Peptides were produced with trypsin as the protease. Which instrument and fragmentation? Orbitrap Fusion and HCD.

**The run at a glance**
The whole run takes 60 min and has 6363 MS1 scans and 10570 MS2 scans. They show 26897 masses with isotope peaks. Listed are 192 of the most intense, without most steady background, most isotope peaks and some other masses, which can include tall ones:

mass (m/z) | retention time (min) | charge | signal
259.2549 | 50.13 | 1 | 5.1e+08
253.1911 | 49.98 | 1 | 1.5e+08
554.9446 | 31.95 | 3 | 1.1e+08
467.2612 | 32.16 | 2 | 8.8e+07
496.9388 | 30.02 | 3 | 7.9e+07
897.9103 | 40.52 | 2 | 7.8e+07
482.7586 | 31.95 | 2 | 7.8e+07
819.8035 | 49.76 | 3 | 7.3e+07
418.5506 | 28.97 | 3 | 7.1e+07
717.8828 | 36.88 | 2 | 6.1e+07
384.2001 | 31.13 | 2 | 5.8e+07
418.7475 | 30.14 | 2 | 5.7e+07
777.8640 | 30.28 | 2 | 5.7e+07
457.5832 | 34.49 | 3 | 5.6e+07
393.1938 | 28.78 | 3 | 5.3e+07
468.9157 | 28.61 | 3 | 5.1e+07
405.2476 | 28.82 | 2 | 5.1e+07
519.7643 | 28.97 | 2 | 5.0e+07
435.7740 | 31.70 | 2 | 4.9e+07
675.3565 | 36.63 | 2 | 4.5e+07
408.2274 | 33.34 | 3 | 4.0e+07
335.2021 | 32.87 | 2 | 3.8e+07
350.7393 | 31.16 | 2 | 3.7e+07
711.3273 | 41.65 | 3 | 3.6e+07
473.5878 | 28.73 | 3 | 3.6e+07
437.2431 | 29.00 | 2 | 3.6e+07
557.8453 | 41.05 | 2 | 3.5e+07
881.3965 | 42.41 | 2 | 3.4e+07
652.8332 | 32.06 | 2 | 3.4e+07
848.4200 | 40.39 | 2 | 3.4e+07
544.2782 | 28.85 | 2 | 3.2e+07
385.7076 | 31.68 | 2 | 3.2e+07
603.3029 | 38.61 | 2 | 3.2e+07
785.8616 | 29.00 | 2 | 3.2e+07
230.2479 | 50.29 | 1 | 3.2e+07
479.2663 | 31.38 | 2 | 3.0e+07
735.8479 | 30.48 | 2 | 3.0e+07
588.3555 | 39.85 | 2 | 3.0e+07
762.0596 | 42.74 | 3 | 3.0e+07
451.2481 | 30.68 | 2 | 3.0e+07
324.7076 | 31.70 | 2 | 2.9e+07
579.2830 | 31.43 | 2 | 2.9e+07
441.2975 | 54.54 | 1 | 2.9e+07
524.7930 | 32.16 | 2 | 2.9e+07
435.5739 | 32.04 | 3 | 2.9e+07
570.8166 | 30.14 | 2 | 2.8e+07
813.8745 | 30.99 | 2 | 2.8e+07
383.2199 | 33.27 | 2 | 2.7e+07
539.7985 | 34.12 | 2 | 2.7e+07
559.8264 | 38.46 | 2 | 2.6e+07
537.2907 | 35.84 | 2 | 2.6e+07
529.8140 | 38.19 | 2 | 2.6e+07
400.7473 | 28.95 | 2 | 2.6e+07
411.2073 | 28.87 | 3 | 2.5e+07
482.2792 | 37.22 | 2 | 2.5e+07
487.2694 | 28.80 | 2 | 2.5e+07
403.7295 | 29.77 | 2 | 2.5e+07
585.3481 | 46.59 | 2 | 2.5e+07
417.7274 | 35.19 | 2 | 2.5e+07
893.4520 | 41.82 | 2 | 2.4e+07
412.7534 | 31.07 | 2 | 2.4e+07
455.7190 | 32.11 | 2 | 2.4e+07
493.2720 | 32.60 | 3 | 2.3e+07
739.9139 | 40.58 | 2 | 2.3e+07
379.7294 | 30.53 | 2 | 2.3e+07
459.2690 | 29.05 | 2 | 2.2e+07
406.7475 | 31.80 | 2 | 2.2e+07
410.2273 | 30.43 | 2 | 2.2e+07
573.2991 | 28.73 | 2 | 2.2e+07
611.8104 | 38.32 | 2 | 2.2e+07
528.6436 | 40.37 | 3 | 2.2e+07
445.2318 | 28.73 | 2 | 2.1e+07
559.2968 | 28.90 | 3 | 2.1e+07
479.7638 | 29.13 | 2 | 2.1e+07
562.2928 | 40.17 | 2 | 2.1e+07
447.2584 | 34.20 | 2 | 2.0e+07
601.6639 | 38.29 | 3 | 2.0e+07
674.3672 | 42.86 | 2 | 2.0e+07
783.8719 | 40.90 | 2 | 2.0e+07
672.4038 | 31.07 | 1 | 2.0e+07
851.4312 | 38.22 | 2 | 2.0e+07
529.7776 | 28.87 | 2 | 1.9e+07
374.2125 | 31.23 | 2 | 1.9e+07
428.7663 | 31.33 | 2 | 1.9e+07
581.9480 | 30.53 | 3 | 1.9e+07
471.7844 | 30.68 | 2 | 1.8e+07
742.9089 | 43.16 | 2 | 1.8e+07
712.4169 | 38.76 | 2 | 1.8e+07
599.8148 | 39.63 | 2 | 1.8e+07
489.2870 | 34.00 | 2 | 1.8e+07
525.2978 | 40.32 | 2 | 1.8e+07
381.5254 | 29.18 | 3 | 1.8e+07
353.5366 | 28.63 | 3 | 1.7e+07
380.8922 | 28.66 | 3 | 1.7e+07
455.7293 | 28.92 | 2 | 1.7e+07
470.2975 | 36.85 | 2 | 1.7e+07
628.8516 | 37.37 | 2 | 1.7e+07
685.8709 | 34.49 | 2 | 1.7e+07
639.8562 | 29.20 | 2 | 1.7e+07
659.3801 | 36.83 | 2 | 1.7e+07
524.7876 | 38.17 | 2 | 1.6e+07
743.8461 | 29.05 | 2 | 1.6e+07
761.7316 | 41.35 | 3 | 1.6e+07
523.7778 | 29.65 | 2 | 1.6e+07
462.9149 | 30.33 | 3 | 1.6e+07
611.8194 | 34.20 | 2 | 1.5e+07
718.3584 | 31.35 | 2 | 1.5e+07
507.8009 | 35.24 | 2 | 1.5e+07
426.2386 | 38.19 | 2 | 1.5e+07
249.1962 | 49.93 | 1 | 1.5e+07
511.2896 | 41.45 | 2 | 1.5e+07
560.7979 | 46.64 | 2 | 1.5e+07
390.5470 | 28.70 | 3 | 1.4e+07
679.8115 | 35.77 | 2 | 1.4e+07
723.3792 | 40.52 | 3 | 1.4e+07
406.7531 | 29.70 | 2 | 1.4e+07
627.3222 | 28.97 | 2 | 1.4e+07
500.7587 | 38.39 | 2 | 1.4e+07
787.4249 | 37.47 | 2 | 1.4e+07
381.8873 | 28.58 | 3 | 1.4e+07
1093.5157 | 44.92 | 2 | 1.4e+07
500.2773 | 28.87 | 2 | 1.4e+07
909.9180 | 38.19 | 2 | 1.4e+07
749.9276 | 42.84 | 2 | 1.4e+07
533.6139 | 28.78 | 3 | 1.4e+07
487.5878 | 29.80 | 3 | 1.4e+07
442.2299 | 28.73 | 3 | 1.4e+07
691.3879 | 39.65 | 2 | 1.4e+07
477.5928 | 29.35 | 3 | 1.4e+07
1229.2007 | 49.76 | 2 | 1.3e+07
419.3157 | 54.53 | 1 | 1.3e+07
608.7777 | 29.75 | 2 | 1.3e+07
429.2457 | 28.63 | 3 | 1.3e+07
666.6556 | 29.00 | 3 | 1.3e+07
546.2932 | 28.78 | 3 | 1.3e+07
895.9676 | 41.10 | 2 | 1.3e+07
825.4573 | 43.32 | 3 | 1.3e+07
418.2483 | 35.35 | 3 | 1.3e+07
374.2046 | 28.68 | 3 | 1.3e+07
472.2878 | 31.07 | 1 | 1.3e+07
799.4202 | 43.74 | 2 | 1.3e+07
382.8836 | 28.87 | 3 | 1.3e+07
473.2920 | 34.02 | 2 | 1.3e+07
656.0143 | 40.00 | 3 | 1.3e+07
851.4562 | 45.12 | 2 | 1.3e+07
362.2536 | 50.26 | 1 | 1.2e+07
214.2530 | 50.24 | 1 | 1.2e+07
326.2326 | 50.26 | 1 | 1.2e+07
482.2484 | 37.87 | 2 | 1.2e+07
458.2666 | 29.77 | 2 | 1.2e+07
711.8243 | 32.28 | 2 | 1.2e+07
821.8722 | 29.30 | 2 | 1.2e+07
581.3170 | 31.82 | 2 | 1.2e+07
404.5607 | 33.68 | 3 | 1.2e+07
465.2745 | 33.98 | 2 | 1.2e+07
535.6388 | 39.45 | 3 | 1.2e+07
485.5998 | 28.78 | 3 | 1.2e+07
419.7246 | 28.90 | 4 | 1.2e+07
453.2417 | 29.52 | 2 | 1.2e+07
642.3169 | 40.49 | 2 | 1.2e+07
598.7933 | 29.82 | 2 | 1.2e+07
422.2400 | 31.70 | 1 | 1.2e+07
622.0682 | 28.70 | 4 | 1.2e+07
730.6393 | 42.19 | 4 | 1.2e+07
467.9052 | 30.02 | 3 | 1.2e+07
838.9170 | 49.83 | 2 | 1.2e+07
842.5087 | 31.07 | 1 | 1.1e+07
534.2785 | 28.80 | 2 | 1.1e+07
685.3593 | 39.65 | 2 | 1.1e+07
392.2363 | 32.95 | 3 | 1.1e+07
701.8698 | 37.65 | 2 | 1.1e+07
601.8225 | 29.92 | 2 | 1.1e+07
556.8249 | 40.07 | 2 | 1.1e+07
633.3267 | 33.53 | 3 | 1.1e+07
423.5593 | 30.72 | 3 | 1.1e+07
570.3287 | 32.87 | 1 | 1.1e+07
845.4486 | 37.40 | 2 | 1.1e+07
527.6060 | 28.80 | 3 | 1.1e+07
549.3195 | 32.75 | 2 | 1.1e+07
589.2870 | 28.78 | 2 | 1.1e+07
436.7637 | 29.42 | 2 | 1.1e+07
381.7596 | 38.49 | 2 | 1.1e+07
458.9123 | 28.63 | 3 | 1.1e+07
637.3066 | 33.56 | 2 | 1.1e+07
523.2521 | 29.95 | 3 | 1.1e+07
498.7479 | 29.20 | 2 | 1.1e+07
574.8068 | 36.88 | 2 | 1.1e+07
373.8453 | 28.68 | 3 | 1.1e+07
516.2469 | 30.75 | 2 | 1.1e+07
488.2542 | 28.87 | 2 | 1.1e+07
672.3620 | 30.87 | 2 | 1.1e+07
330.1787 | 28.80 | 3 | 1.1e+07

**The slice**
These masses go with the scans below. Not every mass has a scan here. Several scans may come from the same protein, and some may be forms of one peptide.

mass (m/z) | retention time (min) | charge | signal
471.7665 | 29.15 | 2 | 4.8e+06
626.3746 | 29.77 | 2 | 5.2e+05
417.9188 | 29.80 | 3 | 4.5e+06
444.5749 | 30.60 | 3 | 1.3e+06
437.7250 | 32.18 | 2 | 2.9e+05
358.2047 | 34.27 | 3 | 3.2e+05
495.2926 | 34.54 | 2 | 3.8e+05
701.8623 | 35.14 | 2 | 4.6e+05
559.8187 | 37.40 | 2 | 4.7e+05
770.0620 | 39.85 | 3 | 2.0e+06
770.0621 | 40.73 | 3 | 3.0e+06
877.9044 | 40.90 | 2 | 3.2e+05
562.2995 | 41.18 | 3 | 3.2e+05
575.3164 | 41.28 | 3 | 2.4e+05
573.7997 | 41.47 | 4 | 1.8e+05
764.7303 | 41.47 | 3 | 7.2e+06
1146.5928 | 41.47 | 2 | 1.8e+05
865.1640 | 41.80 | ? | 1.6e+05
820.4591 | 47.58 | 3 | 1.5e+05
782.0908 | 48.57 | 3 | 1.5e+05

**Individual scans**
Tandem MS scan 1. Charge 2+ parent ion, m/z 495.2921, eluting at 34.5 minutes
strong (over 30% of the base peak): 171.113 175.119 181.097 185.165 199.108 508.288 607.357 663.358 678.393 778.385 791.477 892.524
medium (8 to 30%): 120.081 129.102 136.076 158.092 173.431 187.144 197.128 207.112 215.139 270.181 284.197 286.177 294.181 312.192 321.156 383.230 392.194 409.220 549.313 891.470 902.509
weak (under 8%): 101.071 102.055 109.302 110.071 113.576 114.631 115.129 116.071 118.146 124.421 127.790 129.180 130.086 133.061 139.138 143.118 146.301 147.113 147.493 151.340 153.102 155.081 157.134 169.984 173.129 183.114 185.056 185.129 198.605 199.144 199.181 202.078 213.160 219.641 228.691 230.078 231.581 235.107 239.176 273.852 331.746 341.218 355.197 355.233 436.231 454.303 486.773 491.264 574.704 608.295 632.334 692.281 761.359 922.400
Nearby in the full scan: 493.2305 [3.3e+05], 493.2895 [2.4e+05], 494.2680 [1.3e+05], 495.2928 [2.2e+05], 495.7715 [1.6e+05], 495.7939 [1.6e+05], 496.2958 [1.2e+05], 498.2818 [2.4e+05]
Proposed peptide: PTLAVVAYR
Posterior probability: 0.99
Other candidates: none
Fragment matches: 136.076 -> immonium Y, 157.134 -> internal LA-CO, 158.092 -> y1-NH3, 171.113 -> a2, 175.119 -> y1, 181.097 -> b2-H2O, 185.129 -> internal LA, 187.144 -> internal TL-CO, 197.128 -> internal TL-H2O, 199.108 -> b2, 199.144 -> internal VV, 207.112 -> internal AY-CO, 215.139 -> internal TL, 235.107 -> internal AY, 270.181 -> internal AVV, 284.197 -> a3, 286.177 -> internal TLA, 294.181 -> b3-H2O, 312.192 -> b3, 321.156 -> y2-NH3, 341.218 -> internal AVVA, 355.233 -> a4, 383.230 -> b4, 392.194 -> y3-NH3, 409.220 -> y3, 491.264 -> y4-NH3, 508.288 -> y4, 607.357 -> y5, 678.393 -> y6, 791.477 -> y7, 892.524 -> y8

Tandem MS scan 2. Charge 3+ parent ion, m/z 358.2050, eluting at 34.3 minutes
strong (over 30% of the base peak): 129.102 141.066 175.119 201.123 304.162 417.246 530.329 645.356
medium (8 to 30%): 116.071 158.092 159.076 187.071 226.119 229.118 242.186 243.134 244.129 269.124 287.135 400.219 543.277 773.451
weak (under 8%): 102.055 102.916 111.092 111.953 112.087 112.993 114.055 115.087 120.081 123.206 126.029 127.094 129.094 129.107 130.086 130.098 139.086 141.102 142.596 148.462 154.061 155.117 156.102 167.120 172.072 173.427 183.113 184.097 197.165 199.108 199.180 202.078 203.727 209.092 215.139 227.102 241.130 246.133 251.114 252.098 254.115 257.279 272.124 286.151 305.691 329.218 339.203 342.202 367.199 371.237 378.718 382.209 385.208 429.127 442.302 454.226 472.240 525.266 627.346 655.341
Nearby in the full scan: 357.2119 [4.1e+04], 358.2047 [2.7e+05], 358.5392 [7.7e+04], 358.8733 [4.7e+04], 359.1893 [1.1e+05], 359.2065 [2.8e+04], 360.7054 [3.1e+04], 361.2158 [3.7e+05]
Proposed peptide: ADIKDILER
Posterior probability: 0.99
Other candidates: none
Fragment matches: 102.055 -> immonium E, 112.087 -> immonium R-NH3, 158.092 -> y1-NH3, 159.076 -> a2, 175.119 -> y1, 187.071 -> b2, 201.123 -> internal DI-CO, 215.139 -> internal LE-CO, 229.118 -> internal DI, 242.186 -> internal IK, 243.134 -> internal LE, 244.129 -> internal KD, 286.151 -> y2-H2O, 287.135 -> y2-NH3, 304.162 -> y2, 342.202 -> internal DIL, 378.718 -> y6-NH3 2+, 400.219 -> y3-NH3, 417.246 -> y3, 472.240 -> internal DIKD, 525.266 -> b5-H2O, 530.329 -> y4, 543.277 -> b5, 627.346 -> y5-H2O, 645.356 -> y5, 773.451 -> y6

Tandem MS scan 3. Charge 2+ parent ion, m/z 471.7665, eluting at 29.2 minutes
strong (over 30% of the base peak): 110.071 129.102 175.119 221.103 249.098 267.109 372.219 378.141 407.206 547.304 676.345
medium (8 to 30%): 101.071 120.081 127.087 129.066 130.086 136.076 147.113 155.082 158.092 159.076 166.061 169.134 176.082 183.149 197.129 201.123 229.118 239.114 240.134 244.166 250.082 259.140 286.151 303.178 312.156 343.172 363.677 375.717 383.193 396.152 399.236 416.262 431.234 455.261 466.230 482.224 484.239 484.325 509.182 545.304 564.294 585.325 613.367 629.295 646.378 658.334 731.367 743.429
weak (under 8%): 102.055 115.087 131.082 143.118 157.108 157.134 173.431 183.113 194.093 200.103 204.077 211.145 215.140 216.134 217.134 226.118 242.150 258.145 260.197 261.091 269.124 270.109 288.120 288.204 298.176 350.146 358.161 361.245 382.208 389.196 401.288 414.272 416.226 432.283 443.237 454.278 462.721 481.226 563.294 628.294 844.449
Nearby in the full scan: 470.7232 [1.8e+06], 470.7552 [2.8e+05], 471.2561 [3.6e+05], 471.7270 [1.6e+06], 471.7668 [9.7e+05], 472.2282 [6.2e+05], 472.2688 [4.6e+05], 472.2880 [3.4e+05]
Proposed peptide: AGAPVDATIK
Posterior probability: 0.99
Other candidates: none
Fragment matches: 101.071 -> a2, 129.066 -> b2, 129.102 -> y1-H2O, 130.086 -> y1-NH3, 147.113 -> y1, 200.103 -> b3, 260.197 -> y2, 361.245 -> y3, 372.219 -> y7 2+, 414.272 -> y4-H2O, 432.283 -> y4, 547.304 -> y5, 646.378 -> y6, 743.429 -> y7

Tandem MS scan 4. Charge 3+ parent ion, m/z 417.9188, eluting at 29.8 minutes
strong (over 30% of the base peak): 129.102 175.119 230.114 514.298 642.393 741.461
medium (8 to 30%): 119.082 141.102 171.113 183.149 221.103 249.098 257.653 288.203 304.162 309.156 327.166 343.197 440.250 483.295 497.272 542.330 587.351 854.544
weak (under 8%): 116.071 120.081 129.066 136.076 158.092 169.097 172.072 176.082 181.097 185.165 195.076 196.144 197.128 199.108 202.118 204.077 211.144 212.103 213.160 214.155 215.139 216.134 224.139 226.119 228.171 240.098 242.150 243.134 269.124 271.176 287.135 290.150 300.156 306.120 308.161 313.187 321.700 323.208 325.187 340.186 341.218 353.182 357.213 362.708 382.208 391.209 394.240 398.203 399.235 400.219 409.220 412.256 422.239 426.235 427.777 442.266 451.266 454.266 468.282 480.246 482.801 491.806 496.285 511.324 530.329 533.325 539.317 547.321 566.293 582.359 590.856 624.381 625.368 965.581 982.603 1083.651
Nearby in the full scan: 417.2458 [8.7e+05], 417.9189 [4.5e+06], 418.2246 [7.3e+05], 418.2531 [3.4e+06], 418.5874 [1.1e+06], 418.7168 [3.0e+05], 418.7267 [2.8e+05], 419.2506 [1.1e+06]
Proposed peptide: APTQLVKPLER
Posterior probability: 0.99
Other candidates: none
Fragment matches: 141.102 -> a2, 158.092 -> y1-NH3, 169.097 -> b2, 171.113 -> internal PT-CO, 175.119 -> y1, 181.097 -> internal PT-H2O, 183.149 -> internal PL-CO, 185.165 -> internal LV-CO, 199.108 -> internal PT, 202.118 -> internal TQ-CO, 211.144 -> internal PL, 212.103 -> internal TQ-H2O, 213.160 -> internal LV, 215.139 -> internal LE-CO, 228.171 -> internal VK, 230.114 -> internal TQ, 242.150 -> a3, 243.134 -> internal LE, 257.653 -> y4 2+, 287.135 -> y2-NH3, 304.162 -> y2, 309.156 -> internal PTQ-H2O, 313.187 -> y5-NH3 2+, 321.700 -> y5 2+, 325.187 -> internal TQL-H2O, 327.166 -> internal PTQ, 340.186 -> internal PLE, 341.218 -> internal QLV, 343.197 -> internal TQL, 394.240 -> y10 3+, 398.203 -> b4, 399.235 -> y3-H2O, 400.219 -> y3-NH3, 427.777 -> y7 2+, 440.250 -> internal PTQL, 442.266 -> internal TQLV, 468.282 -> internal KPLE, 482.801 -> y8-H2O 2+, 483.295 -> y8-NH3 2+, 491.806 -> y8 2+, 496.285 -> y4-H2O, 497.272 -> y4-NH3, 514.298 -> y4, 533.325 -> y9-H2O 2+, 539.317 -> b10 2+, 542.330 -> y9 2+, 590.856 -> y10 2+, 624.381 -> y5-H2O, 625.368 -> y5-NH3, 642.393 -> y5, 741.461 -> y6, 854.544 -> y7, 965.581 -> y8-NH3, 982.603 -> y8, 1083.651 -> y9

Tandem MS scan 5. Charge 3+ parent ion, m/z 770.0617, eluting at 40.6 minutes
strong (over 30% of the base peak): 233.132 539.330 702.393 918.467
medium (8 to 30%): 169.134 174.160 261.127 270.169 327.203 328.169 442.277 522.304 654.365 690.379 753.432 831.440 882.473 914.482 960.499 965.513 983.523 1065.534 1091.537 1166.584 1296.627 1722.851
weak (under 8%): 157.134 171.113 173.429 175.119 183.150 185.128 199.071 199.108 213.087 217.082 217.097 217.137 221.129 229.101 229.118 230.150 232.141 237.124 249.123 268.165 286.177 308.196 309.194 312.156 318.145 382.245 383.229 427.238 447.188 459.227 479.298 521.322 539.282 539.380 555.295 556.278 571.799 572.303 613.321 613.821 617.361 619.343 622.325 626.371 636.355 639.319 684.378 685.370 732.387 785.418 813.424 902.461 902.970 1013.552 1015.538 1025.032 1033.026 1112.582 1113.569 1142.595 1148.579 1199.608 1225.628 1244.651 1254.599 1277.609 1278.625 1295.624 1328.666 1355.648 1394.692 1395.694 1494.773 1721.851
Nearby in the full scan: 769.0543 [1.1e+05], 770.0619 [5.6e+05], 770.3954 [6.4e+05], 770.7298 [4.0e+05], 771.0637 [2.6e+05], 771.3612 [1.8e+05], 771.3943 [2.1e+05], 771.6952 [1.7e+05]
Proposed peptide: M(+15.99)IPTKPMVVETFSQ(+0.98)YPPLGR
Posterior probability: 0.98
Other candidates: none
Fragment matches: 171.113 -> internal LG, 175.119 -> y1, 199.071 -> internal SQ(+0.98)-H2O, 199.108 -> internal PT, 217.082 -> internal SQ(+0.98), 221.129 -> internal TF-CO, 229.101 -> internal PM, 229.118 -> internal VE, 230.150 -> internal TK, 232.141 -> y2, 233.132 -> a2, 249.123 -> internal TF, 261.127 -> b2, 268.165 -> internal PLG, 270.169 -> y5 2+, 308.196 -> internal PPL, 309.194 -> internal PTK-H2O, 327.203 -> internal PTK, 328.169 -> internal PMV, 427.238 -> internal PMVV, 442.277 -> y4, 459.227 -> b4, 522.304 -> y5-NH3, 539.330 -> y5, 555.295 -> internal PTKPM, 556.278 -> internal PMVVE, 571.799 -> b10 2+, 572.303 -> b10 2+ 13C, 613.321 -> b11-H2O 2+, 622.325 -> b11 2+, 654.365 -> internal PTKPMV, 684.378 -> b6, 685.370 -> y6-NH3, 702.393 -> y6, 831.440 -> y7, 914.482 -> b8, 918.467 -> y8, 1013.552 -> b9, 1065.534 -> y9, 1142.595 -> b10, 1148.579 -> y10-H2O, 1166.584 -> y10, 1225.628 -> b11-H2O, 1277.609 -> y11-H2O, 1295.624 -> y11, 1296.627 -> y11 13C, 1394.692 -> y12, 1395.694 -> y12 13C, 1721.851 -> y15, 1722.851 -> y15 13C

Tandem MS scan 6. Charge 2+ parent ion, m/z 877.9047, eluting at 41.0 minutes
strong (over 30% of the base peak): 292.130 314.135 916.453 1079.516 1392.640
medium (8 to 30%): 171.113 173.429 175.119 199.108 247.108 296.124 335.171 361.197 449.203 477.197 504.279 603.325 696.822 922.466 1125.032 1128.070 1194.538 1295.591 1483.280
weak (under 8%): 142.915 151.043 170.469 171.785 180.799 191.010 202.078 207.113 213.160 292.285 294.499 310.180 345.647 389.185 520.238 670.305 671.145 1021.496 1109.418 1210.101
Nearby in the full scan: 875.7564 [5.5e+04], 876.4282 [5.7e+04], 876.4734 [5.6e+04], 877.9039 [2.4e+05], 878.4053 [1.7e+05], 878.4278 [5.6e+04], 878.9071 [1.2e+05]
Proposed peptide: AGYAPTDYPSELEWR
Posterior probability: 0.99
Other candidates: none
Fragment matches: 171.113 -> internal PT-CO, 175.119 -> y1, 199.108 -> internal PT, 292.130 -> b3, 296.124 -> internal PTD-H2O, 314.135 -> internal PTD, 361.197 -> y2, 389.185 -> internal GYAP, 477.197 -> internal PTDY, 603.325 -> y4, 696.822 -> y11 2+, 916.453 -> y7, 1079.516 -> y8, 1194.538 -> y9, 1295.591 -> y10, 1392.640 -> y11

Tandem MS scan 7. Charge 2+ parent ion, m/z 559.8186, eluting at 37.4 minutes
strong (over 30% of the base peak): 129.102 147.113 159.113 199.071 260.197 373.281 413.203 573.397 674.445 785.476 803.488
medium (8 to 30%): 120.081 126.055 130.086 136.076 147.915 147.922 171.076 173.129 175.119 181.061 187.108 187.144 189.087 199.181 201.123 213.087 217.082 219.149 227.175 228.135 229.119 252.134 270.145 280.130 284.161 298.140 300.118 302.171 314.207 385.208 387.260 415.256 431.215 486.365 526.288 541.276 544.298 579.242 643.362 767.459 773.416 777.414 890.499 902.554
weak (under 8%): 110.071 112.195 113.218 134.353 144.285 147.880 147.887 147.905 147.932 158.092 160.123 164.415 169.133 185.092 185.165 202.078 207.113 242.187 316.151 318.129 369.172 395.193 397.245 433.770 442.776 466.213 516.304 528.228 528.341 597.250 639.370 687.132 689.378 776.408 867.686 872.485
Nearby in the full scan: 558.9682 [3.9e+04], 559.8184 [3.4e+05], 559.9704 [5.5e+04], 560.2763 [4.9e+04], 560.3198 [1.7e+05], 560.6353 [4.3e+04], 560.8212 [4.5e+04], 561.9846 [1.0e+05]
Proposed peptide: ESVETSLLLK
Posterior probability: 0.99
Other candidates: none
Fragment matches: 129.102 -> y1-H2O, 130.086 -> y1-NH3, 147.113 -> y1, 159.113 -> internal SV-CO, 173.129 -> internal SL-CO, 187.108 -> internal SV, 189.087 -> a2, 199.071 -> b2-H2O, 199.181 -> internal LL-CO, 201.123 -> internal SL, 217.082 -> b2, 227.175 -> internal LL, 229.119 -> internal VE, 242.187 -> y2-H2O, 260.197 -> y2, 284.161 -> internal TSL-H2O, 298.140 -> b3-H2O, 300.118 -> internal ETS-H2O, 302.171 -> internal TSL, 314.207 -> internal SLL, 316.151 -> b3, 318.129 -> internal ETS, 373.281 -> y3, 415.256 -> internal TSLL, 431.215 -> internal ETSL, 442.776 -> y8-H2O 2+, 486.365 -> y4, 528.228 -> b5-H2O, 573.397 -> y5, 674.445 -> y6, 785.476 -> y7-H2O, 803.488 -> y7, 902.554 -> y8

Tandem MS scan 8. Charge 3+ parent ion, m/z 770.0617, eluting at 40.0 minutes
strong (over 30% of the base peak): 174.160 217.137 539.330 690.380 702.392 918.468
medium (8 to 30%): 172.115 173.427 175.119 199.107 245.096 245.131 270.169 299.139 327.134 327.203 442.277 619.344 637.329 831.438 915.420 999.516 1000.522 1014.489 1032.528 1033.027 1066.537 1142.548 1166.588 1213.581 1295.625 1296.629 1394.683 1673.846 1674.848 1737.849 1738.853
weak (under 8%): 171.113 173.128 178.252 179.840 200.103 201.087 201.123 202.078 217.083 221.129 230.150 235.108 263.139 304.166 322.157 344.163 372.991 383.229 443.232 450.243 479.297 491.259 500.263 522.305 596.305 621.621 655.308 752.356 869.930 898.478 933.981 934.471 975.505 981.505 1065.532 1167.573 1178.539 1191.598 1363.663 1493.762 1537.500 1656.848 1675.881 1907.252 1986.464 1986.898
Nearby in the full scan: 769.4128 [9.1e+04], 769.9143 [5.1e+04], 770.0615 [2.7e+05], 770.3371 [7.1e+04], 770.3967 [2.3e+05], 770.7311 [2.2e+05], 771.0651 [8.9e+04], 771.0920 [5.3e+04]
The same precursor as scan 5. A modification may sit on another residue here, which would move the fragments between the two sites. The peaks in common include that scan's y5 2+, y6, y7, y8, y9, y10, y11 and y12.
Proposed peptide: MIPTKPM(+15.99)VVETFSQ(+0.98)YPPLGR
Posterior probability: 0.75
Other candidates: MIPTKP(+15.99)MVVETFSQ(+0.98)YPPLGR, probability 0.25
Fragment matches under the best match: 171.113 -> internal LG, 175.119 -> y1, 199.107 -> internal PT, 217.083 -> internal SQ(+0.98), 217.137 -> a2, 230.150 -> internal TK, 235.108 -> internal FS, 245.096 -> internal PM(+15.99), 245.131 -> b2, 270.169 -> y5 2+, 327.203 -> internal PTK, 344.163 -> internal PM(+15.99)V, 442.277 -> y4, 443.232 -> b4, 522.305 -> y5-NH3, 539.330 -> y5, 702.392 -> y6, 831.438 -> y7, 918.468 -> y8, 1000.522 -> y18-CH4SO 2+, 1032.528 -> y18 2+, 1065.532 -> y9, 1166.588 -> y10, 1295.625 -> y11, 1296.629 -> y11 13C, 1394.683 -> y12, 1493.762 -> y13, 1673.846 -> y15-CH4SO, 1674.848 -> y15-CH4SO 13C, 1737.849 -> y15, 1738.853 -> y15 13C

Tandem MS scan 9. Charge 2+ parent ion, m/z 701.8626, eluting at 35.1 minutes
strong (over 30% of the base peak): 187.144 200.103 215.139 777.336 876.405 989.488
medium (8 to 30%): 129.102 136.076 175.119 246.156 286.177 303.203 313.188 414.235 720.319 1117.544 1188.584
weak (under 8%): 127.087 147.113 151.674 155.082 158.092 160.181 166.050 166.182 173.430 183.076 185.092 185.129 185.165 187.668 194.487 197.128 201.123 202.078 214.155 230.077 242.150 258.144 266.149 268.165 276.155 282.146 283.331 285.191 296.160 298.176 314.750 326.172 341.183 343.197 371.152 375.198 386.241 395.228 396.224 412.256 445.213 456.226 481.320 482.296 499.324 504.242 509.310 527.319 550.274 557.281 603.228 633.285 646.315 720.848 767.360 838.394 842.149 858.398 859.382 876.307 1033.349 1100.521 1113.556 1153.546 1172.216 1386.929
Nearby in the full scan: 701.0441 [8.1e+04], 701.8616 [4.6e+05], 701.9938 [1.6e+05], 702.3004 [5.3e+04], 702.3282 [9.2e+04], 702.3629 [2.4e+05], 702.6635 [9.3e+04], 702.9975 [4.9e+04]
Proposed peptide: TLAQIVGSEEEAR
Posterior probability: 0.75
Other candidates: anything else, probability 0.25
Fragment matches: 158.092 -> y1-NH3, 175.119 -> y1, 185.129 -> internal LA, 187.144 -> a2, 197.128 -> b2-H2O, 200.103 -> internal AQ, 214.155 -> internal QI-CO, 215.139 -> b2, 242.150 -> internal QI, 246.156 -> y2, 268.165 -> b3-H2O, 286.177 -> b3, 313.188 -> internal LAQ, 375.198 -> y3, 386.241 -> a4, 396.224 -> b4-H2O, 412.256 -> internal AQIV, 414.235 -> b4, 499.324 -> a5, 504.242 -> y4, 509.310 -> b5-H2O, 527.319 -> b5, 550.274 -> y10-H2O 2+, 633.285 -> y5, 720.319 -> y6, 777.336 -> y7, 858.398 -> y8-H2O, 859.382 -> y8-NH3, 876.405 -> y8, 989.488 -> y9, 1100.521 -> y10-NH3, 1117.544 -> y10, 1188.584 -> y11

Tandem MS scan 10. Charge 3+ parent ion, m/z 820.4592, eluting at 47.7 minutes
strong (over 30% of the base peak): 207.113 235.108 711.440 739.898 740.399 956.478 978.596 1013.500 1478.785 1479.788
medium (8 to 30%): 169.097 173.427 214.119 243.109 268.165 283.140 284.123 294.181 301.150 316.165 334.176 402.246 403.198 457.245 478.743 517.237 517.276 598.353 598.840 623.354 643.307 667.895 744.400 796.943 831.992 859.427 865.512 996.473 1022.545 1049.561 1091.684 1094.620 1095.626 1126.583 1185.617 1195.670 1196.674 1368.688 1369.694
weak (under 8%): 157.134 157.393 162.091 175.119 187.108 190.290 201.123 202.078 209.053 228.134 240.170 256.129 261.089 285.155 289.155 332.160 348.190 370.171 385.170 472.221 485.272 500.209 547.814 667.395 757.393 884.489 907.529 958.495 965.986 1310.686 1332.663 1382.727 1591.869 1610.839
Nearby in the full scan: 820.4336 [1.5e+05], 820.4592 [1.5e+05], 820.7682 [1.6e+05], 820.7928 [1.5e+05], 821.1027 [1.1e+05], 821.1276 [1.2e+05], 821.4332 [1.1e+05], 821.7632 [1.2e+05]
Proposed peptide: KLQDILPGIINQLGPDNLDNLR
Posterior probability: 0.99
Other candidates: none
Fragment matches: 175.119 -> y1, 268.165 -> internal LPG, 402.246 -> y3, 478.743 -> y8 2+, 485.272 -> b4, 517.276 -> y4, 598.353 -> b5, 623.354 -> internal PGIINQ, 667.395 -> b12 2+, 711.440 -> b6, 744.400 -> y6, 859.427 -> y7, 865.512 -> b8, 956.478 -> y8, 978.596 -> b9, 996.473 -> y9-NH3, 1013.500 -> y9, 1091.684 -> b10, 1126.583 -> y10, 1368.688 -> y12, 1369.694 -> y12 13C
Probably co-isolated: YAVNSVSFIPADTPLKLADYFK (3+, m/z 820.43): 235.108 -> b2, 294.181 -> y2, 334.176 -> b3, 457.245 -> y3, 643.307 -> y5, 884.489 -> y7, 1094.620 -> y9, 1195.670 -> y10, 1478.785 -> y13, 1591.869 -> y14

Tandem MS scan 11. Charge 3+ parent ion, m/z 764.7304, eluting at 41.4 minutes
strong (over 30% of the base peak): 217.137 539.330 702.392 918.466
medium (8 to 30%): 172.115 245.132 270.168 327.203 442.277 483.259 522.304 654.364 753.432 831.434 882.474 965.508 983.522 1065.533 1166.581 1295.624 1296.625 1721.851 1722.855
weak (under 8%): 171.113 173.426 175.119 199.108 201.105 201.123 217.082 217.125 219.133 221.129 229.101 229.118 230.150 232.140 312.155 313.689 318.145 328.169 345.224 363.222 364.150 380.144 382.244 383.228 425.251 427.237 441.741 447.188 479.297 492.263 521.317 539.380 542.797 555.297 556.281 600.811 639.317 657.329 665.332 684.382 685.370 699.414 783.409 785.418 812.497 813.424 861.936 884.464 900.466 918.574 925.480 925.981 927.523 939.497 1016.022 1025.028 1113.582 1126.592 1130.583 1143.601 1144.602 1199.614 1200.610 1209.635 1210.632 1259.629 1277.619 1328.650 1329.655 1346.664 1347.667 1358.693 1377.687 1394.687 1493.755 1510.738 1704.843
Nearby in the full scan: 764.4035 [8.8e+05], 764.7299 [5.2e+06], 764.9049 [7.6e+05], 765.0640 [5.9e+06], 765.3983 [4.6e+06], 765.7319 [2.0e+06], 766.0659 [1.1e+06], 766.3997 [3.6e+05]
Relative to scan 5, this peptide measures about 15.99 Da lighter. Shared peaks include scan 5's y6, y7, y8, y9, y10, y11, y12 and y15. Shifted by that mass: that scan's b2 to 245.132, b10 to 1126.592.
Proposed peptide: MIPTKPMVVETFSQ(+0.98)YPPLGR
Posterior probability: 0.99
Other candidates: none
Fragment matches: 171.113 -> internal LG, 175.119 -> y1, 199.108 -> internal PT, 201.105 -> internal PM-CO, 201.123 -> internal VE-CO, 217.082 -> internal SQ(+0.98), 217.137 -> a2, 229.101 -> internal PM, 229.118 -> internal VE, 230.150 -> internal TK, 232.140 -> y2, 245.132 -> b2, 270.168 -> y5 2+, 327.203 -> internal PTK, 328.169 -> internal PMV, 345.224 -> y3, 364.150 -> internal FSQ(+0.98), 380.144 -> internal SQ(+0.98)Y, 425.251 -> y4-NH3, 427.237 -> internal PMVV, 442.277 -> y4, 522.304 -> y5-NH3, 539.330 -> y5, 555.297 -> internal PTKPM, 556.281 -> internal PMVVE, 639.317 -> y11-H2O 2+, 654.364 -> internal PTKPMV, 657.329 -> internal PMVVET, 685.370 -> y6-NH3, 702.392 -> y6, 831.434 -> y7, 918.466 -> y8, 925.480 -> y16 2+, 925.981 -> y16 2+ 13C, 1016.022 -> y18-NH3 2+, 1065.533 -> y9, 1126.592 -> b10, 1166.581 -> y10, 1209.635 -> b11-H2O, 1210.632 -> b11-H2O 13C, 1277.619 -> y11-H2O, 1295.624 -> y11, 1296.625 -> y11 13C, 1394.687 -> y12, 1493.755 -> y13, 1721.851 -> y15, 1722.855 -> y15 13C

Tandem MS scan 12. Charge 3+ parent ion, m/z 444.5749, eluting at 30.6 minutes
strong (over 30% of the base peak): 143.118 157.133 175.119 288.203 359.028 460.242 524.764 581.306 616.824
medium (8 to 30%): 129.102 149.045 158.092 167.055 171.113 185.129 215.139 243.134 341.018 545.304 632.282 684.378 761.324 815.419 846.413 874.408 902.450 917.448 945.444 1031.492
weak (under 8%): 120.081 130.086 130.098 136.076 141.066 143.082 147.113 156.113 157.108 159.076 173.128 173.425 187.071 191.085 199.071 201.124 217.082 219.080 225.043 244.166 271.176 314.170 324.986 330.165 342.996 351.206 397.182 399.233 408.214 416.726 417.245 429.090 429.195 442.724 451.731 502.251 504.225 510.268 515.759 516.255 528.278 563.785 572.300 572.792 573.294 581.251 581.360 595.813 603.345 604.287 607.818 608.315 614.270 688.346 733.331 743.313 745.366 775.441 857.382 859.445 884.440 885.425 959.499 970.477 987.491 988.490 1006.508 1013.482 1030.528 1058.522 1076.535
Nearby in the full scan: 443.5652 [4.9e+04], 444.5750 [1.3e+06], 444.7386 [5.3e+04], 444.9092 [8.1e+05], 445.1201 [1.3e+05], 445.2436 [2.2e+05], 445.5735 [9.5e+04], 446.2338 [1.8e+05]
Proposed peptide: VALESMRQEIR
Posterior probability: 0.99
Other candidates: none
Fragment matches: 143.118 -> a2, 157.108 -> y1-H2O, 157.133 -> internal AL-CO, 158.092 -> y1-NH3, 171.113 -> b2, 175.119 -> y1, 185.129 -> internal AL, 191.085 -> internal SM-CO, 199.071 -> internal ES-H2O, 215.139 -> internal LE-CO, 217.082 -> internal ES, 219.080 -> internal SM, 243.134 -> internal LE, 271.176 -> y2-NH3, 288.203 -> y2, 314.170 -> internal ALE, 330.165 -> internal LES, 351.206 -> y5 2+, 399.233 -> y3-H2O, 408.214 -> y6-NH3 2+, 416.726 -> y6 2+, 417.245 -> y3, 451.731 -> y7-NH3 2+, 460.242 -> y7 2+, 504.225 -> internal ESMR, 515.759 -> y8-H2O 2+, 516.255 -> y8-NH3 2+, 524.764 -> y8 2+, 528.278 -> y4-NH3, 545.304 -> y4, 572.300 -> y9-H2O 2+, 572.792 -> y9-NH3 2+, 573.294 -> y9-NH3 2+ 13C, 581.306 -> y9 2+, 607.818 -> y10-H2O 2+, 608.315 -> y10-NH3 2+, 616.824 -> y10 2+, 684.378 -> y5-NH3, 815.419 -> y6-NH3, 902.450 -> y7-NH3, 1031.492 -> y8-NH3

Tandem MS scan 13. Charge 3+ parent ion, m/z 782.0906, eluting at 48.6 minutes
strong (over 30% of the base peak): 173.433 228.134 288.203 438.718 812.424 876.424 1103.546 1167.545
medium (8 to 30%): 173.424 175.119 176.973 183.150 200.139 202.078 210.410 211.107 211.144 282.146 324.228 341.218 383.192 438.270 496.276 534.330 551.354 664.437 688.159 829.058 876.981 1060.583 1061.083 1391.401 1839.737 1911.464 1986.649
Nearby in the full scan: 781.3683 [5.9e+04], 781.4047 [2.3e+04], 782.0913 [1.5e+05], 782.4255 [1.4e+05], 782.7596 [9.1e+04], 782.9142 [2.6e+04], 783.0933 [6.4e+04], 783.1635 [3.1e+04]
Proposed peptide: LNLPLLPTTTIGSFPQTM(+15.99)DLR
Posterior probability: 0.90
Other candidates: none
Fragment matches: 175.119 -> y1, 183.150 -> internal LP-CO, 200.139 -> a2, 211.107 -> b2-NH3, 211.144 -> internal LP, 228.134 -> b2, 288.203 -> y2, 324.228 -> internal LPL, 341.218 -> b3, 438.270 -> b4, 438.718 -> y7 2+, 534.330 -> b5-NH3, 551.354 -> b5, 664.437 -> b6, 812.424 -> y7-CH4SO, 876.424 -> y7, 1103.546 -> y10-CH4SO, 1167.545 -> y10

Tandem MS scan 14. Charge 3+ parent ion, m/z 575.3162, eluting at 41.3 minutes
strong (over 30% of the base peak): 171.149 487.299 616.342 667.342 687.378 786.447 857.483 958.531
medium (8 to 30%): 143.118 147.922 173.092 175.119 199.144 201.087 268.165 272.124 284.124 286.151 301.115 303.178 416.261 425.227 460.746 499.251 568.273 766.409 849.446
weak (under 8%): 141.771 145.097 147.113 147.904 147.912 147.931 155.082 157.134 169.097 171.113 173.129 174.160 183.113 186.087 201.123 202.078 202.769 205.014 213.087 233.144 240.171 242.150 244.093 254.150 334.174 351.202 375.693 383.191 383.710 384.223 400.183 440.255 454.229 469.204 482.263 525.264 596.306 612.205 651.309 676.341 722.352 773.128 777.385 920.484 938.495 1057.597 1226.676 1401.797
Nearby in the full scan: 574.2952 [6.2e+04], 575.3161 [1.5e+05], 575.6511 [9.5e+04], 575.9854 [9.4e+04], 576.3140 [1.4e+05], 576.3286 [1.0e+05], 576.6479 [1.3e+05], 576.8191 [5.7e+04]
Proposed peptide: VVGQN(+0.98)PAVTAVAEAIQR
Posterior probability: 0.95
Other candidates: none
Fragment matches: 143.118 -> internal AV-CO, 145.097 -> internal TA-CO, 155.082 -> internal TA-H2O, 169.097 -> internal PA, 171.113 -> internal AV, 171.149 -> a2, 173.092 -> internal TA, 173.129 -> internal VT-CO, 175.119 -> y1, 183.113 -> internal VT-H2O, 186.087 -> internal GQ, 199.144 -> b2, 201.087 -> internal AE, 201.123 -> internal VT, 213.087 -> internal N(+0.98)P, 242.150 -> internal IQ, 244.093 -> internal QN(+0.98), 268.165 -> internal PAV, 272.124 -> internal AEA, 284.124 -> internal N(+0.98)PA, 286.151 -> y2-NH3, 301.115 -> internal GQN(+0.98), 303.178 -> y2, 383.191 -> internal N(+0.98)PAV, 384.223 -> b4, 400.183 -> internal VGQN(+0.98), 416.261 -> y3, 487.299 -> y4, 499.251 -> b5, 596.306 -> b6, 616.342 -> y5, 667.342 -> b7, 687.378 -> y6, 766.409 -> b8, 786.447 -> y7, 849.446 -> b9-H2O, 857.483 -> y8, 920.484 -> b10-H2O, 938.495 -> b10, 958.531 -> y9, 1057.597 -> y10

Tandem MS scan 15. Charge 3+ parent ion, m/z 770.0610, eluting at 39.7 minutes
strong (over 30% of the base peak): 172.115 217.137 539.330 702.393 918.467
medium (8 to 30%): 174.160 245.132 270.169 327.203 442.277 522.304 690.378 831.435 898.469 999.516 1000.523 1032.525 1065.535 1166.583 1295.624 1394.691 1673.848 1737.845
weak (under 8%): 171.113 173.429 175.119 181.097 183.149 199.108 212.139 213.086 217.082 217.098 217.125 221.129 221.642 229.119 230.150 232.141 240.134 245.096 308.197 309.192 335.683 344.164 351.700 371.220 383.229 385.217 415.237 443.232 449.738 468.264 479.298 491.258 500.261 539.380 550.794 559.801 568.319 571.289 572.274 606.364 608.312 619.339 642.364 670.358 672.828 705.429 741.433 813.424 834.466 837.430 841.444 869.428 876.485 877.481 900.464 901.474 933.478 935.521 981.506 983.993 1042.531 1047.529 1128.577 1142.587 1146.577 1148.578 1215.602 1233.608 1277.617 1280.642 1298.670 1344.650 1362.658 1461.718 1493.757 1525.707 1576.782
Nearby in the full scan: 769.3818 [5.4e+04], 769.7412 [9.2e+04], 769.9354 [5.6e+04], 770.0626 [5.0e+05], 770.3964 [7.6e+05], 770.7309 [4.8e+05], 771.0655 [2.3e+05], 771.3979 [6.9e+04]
The same precursor as scan 5. A modification may sit on another residue here, which would move the fragments between the two sites. Recurring here: scan 5's y5 2+, y6, y7, y8, y9, y10, y11 and y12.
Proposed peptide: MIPTKPM(+15.99)VVETFSQ(+0.98)YPPLGR
Posterior probability: 0.75
Other candidates: MIPTKP(+15.99)MVVETFSQ(+0.98)YPPLGR, probability 0.20
Fragment matches under the best match: 171.113 -> internal LG, 175.119 -> y1, 181.097 -> internal PT-H2O, 199.108 -> internal PT, 212.139 -> internal TK-H2O, 217.082 -> internal SQ(+0.98), 217.137 -> a2, 221.642 -> y4 2+, 229.119 -> internal VE, 230.150 -> internal TK, 232.141 -> y2, 245.096 -> internal PM(+15.99), 245.132 -> b2, 270.169 -> y5 2+, 308.197 -> internal PPL, 309.192 -> internal PTK-H2O, 327.203 -> internal PTK, 344.164 -> internal PM(+15.99)V, 351.700 -> y6 2+, 415.237 -> a4, 442.277 -> y4, 443.232 -> b4, 522.304 -> y5-NH3, 539.330 -> y5, 571.289 -> internal PTKPM(+15.99), 572.274 -> internal PM(+15.99)VVE, 670.358 -> internal PTKPM(+15.99)V, 702.393 -> y6, 831.435 -> y7, 837.430 -> y15-CH4SO 2+, 869.428 -> y15 2+, 900.464 -> y8-H2O, 901.474 -> y16-CH4SO 2+, 918.467 -> y8, 933.478 -> y16 2+, 983.993 -> y17 2+, 1000.523 -> y18-CH4SO 2+, 1032.525 -> y18 2+, 1047.529 -> y9-H2O, 1065.535 -> y9, 1142.587 -> b10, 1148.578 -> y10-H2O, 1166.583 -> y10, 1277.617 -> y11-H2O, 1295.624 -> y11, 1394.691 -> y12, 1493.757 -> y13, 1673.848 -> y15-CH4SO, 1737.845 -> y15

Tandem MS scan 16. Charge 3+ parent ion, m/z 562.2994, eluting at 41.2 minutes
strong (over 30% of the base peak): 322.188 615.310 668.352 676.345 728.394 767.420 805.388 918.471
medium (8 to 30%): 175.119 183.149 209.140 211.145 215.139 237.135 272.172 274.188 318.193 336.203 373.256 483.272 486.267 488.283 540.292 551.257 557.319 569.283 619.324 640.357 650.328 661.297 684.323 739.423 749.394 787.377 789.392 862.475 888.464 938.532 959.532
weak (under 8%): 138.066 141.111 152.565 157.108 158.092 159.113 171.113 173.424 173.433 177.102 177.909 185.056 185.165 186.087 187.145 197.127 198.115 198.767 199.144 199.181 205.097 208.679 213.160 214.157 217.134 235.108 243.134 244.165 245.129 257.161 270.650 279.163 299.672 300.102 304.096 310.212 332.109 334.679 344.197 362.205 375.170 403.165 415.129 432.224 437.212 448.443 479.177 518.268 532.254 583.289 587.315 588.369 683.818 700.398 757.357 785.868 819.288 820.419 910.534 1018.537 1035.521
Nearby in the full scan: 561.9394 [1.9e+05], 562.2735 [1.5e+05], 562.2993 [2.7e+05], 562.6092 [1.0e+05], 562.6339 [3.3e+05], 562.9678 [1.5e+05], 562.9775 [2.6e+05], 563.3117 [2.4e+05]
Proposed peptide: HVVFGQVIEGMDVVR
Posterior probability: 0.99
Other candidates: none
Fragment matches: 157.108 -> y1-H2O, 158.092 -> y1-NH3, 175.119 -> y1, 177.102 -> internal FG-CO, 185.165 -> internal VI-CO, 186.087 -> internal GQ, 199.144 -> internal VV, 205.097 -> internal FG, 209.140 -> a2, 213.160 -> internal VI, 215.139 -> internal IE-CO, 237.135 -> b2, 243.134 -> internal IE, 257.161 -> y2-NH3, 270.650 -> b5 2+, 274.188 -> y2, 304.096 -> internal GMD, 318.193 -> b3-H2O, 334.679 -> b6 2+, 336.203 -> b3, 373.256 -> y3, 403.165 -> internal GMDV, 432.224 -> internal VFGQ, 483.272 -> b4, 488.283 -> y4, 540.292 -> b5, 619.324 -> y5, 640.357 -> a6, 668.352 -> b6, 676.345 -> y6, 739.423 -> a7, 767.420 -> b7, 787.377 -> y7-H2O, 805.388 -> y7, 918.471 -> y8
Probably co-isolated: IGFSDEFVKEMEPR (3+, m/z 561.94): 171.113 -> b2, 272.172 -> y2, 532.254 -> y4, 661.297 -> y5, 789.392 -> y6, 888.464 -> y7

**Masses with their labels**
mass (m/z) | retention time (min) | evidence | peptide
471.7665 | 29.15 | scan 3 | AGAPVDATIK
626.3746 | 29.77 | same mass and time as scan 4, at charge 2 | APTQLVKPLER
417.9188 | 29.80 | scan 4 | APTQLVKPLER
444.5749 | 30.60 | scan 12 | VALESMRQEIR
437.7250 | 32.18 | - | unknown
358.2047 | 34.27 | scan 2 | ADIKDILER
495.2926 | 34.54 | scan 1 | PTLAVVAYR
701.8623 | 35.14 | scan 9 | TLAQIVGSEEEAR (uncertain)
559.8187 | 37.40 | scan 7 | ESVETSLLLK
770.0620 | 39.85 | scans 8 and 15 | MIPTKPM(+15.99)VVETFSQ(+0.98)YPPLGR (site uncertain)
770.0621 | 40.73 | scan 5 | M(+15.99)IPTKPMVVETFSQ(+0.98)YPPLGR
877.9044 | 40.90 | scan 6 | AGYAPTDYPSELEWR
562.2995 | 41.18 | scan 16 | HVVFGQVIEGMDVVR
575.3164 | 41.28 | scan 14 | VVGQN(+0.98)PAVTAVAEAIQR
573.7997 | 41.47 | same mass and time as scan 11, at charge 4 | MIPTKPMVVETFSQ(+0.98)YPPLGR
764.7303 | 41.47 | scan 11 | MIPTKPMVVETFSQ(+0.98)YPPLGR
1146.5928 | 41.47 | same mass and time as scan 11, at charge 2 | MIPTKPMVVETFSQ(+0.98)YPPLGR
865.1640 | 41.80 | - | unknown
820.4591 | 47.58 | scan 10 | KLQDILPGIINQLGPDNLDNLR
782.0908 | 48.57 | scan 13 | LNLPLLPTTTIGSFPQTM(+15.99)DLR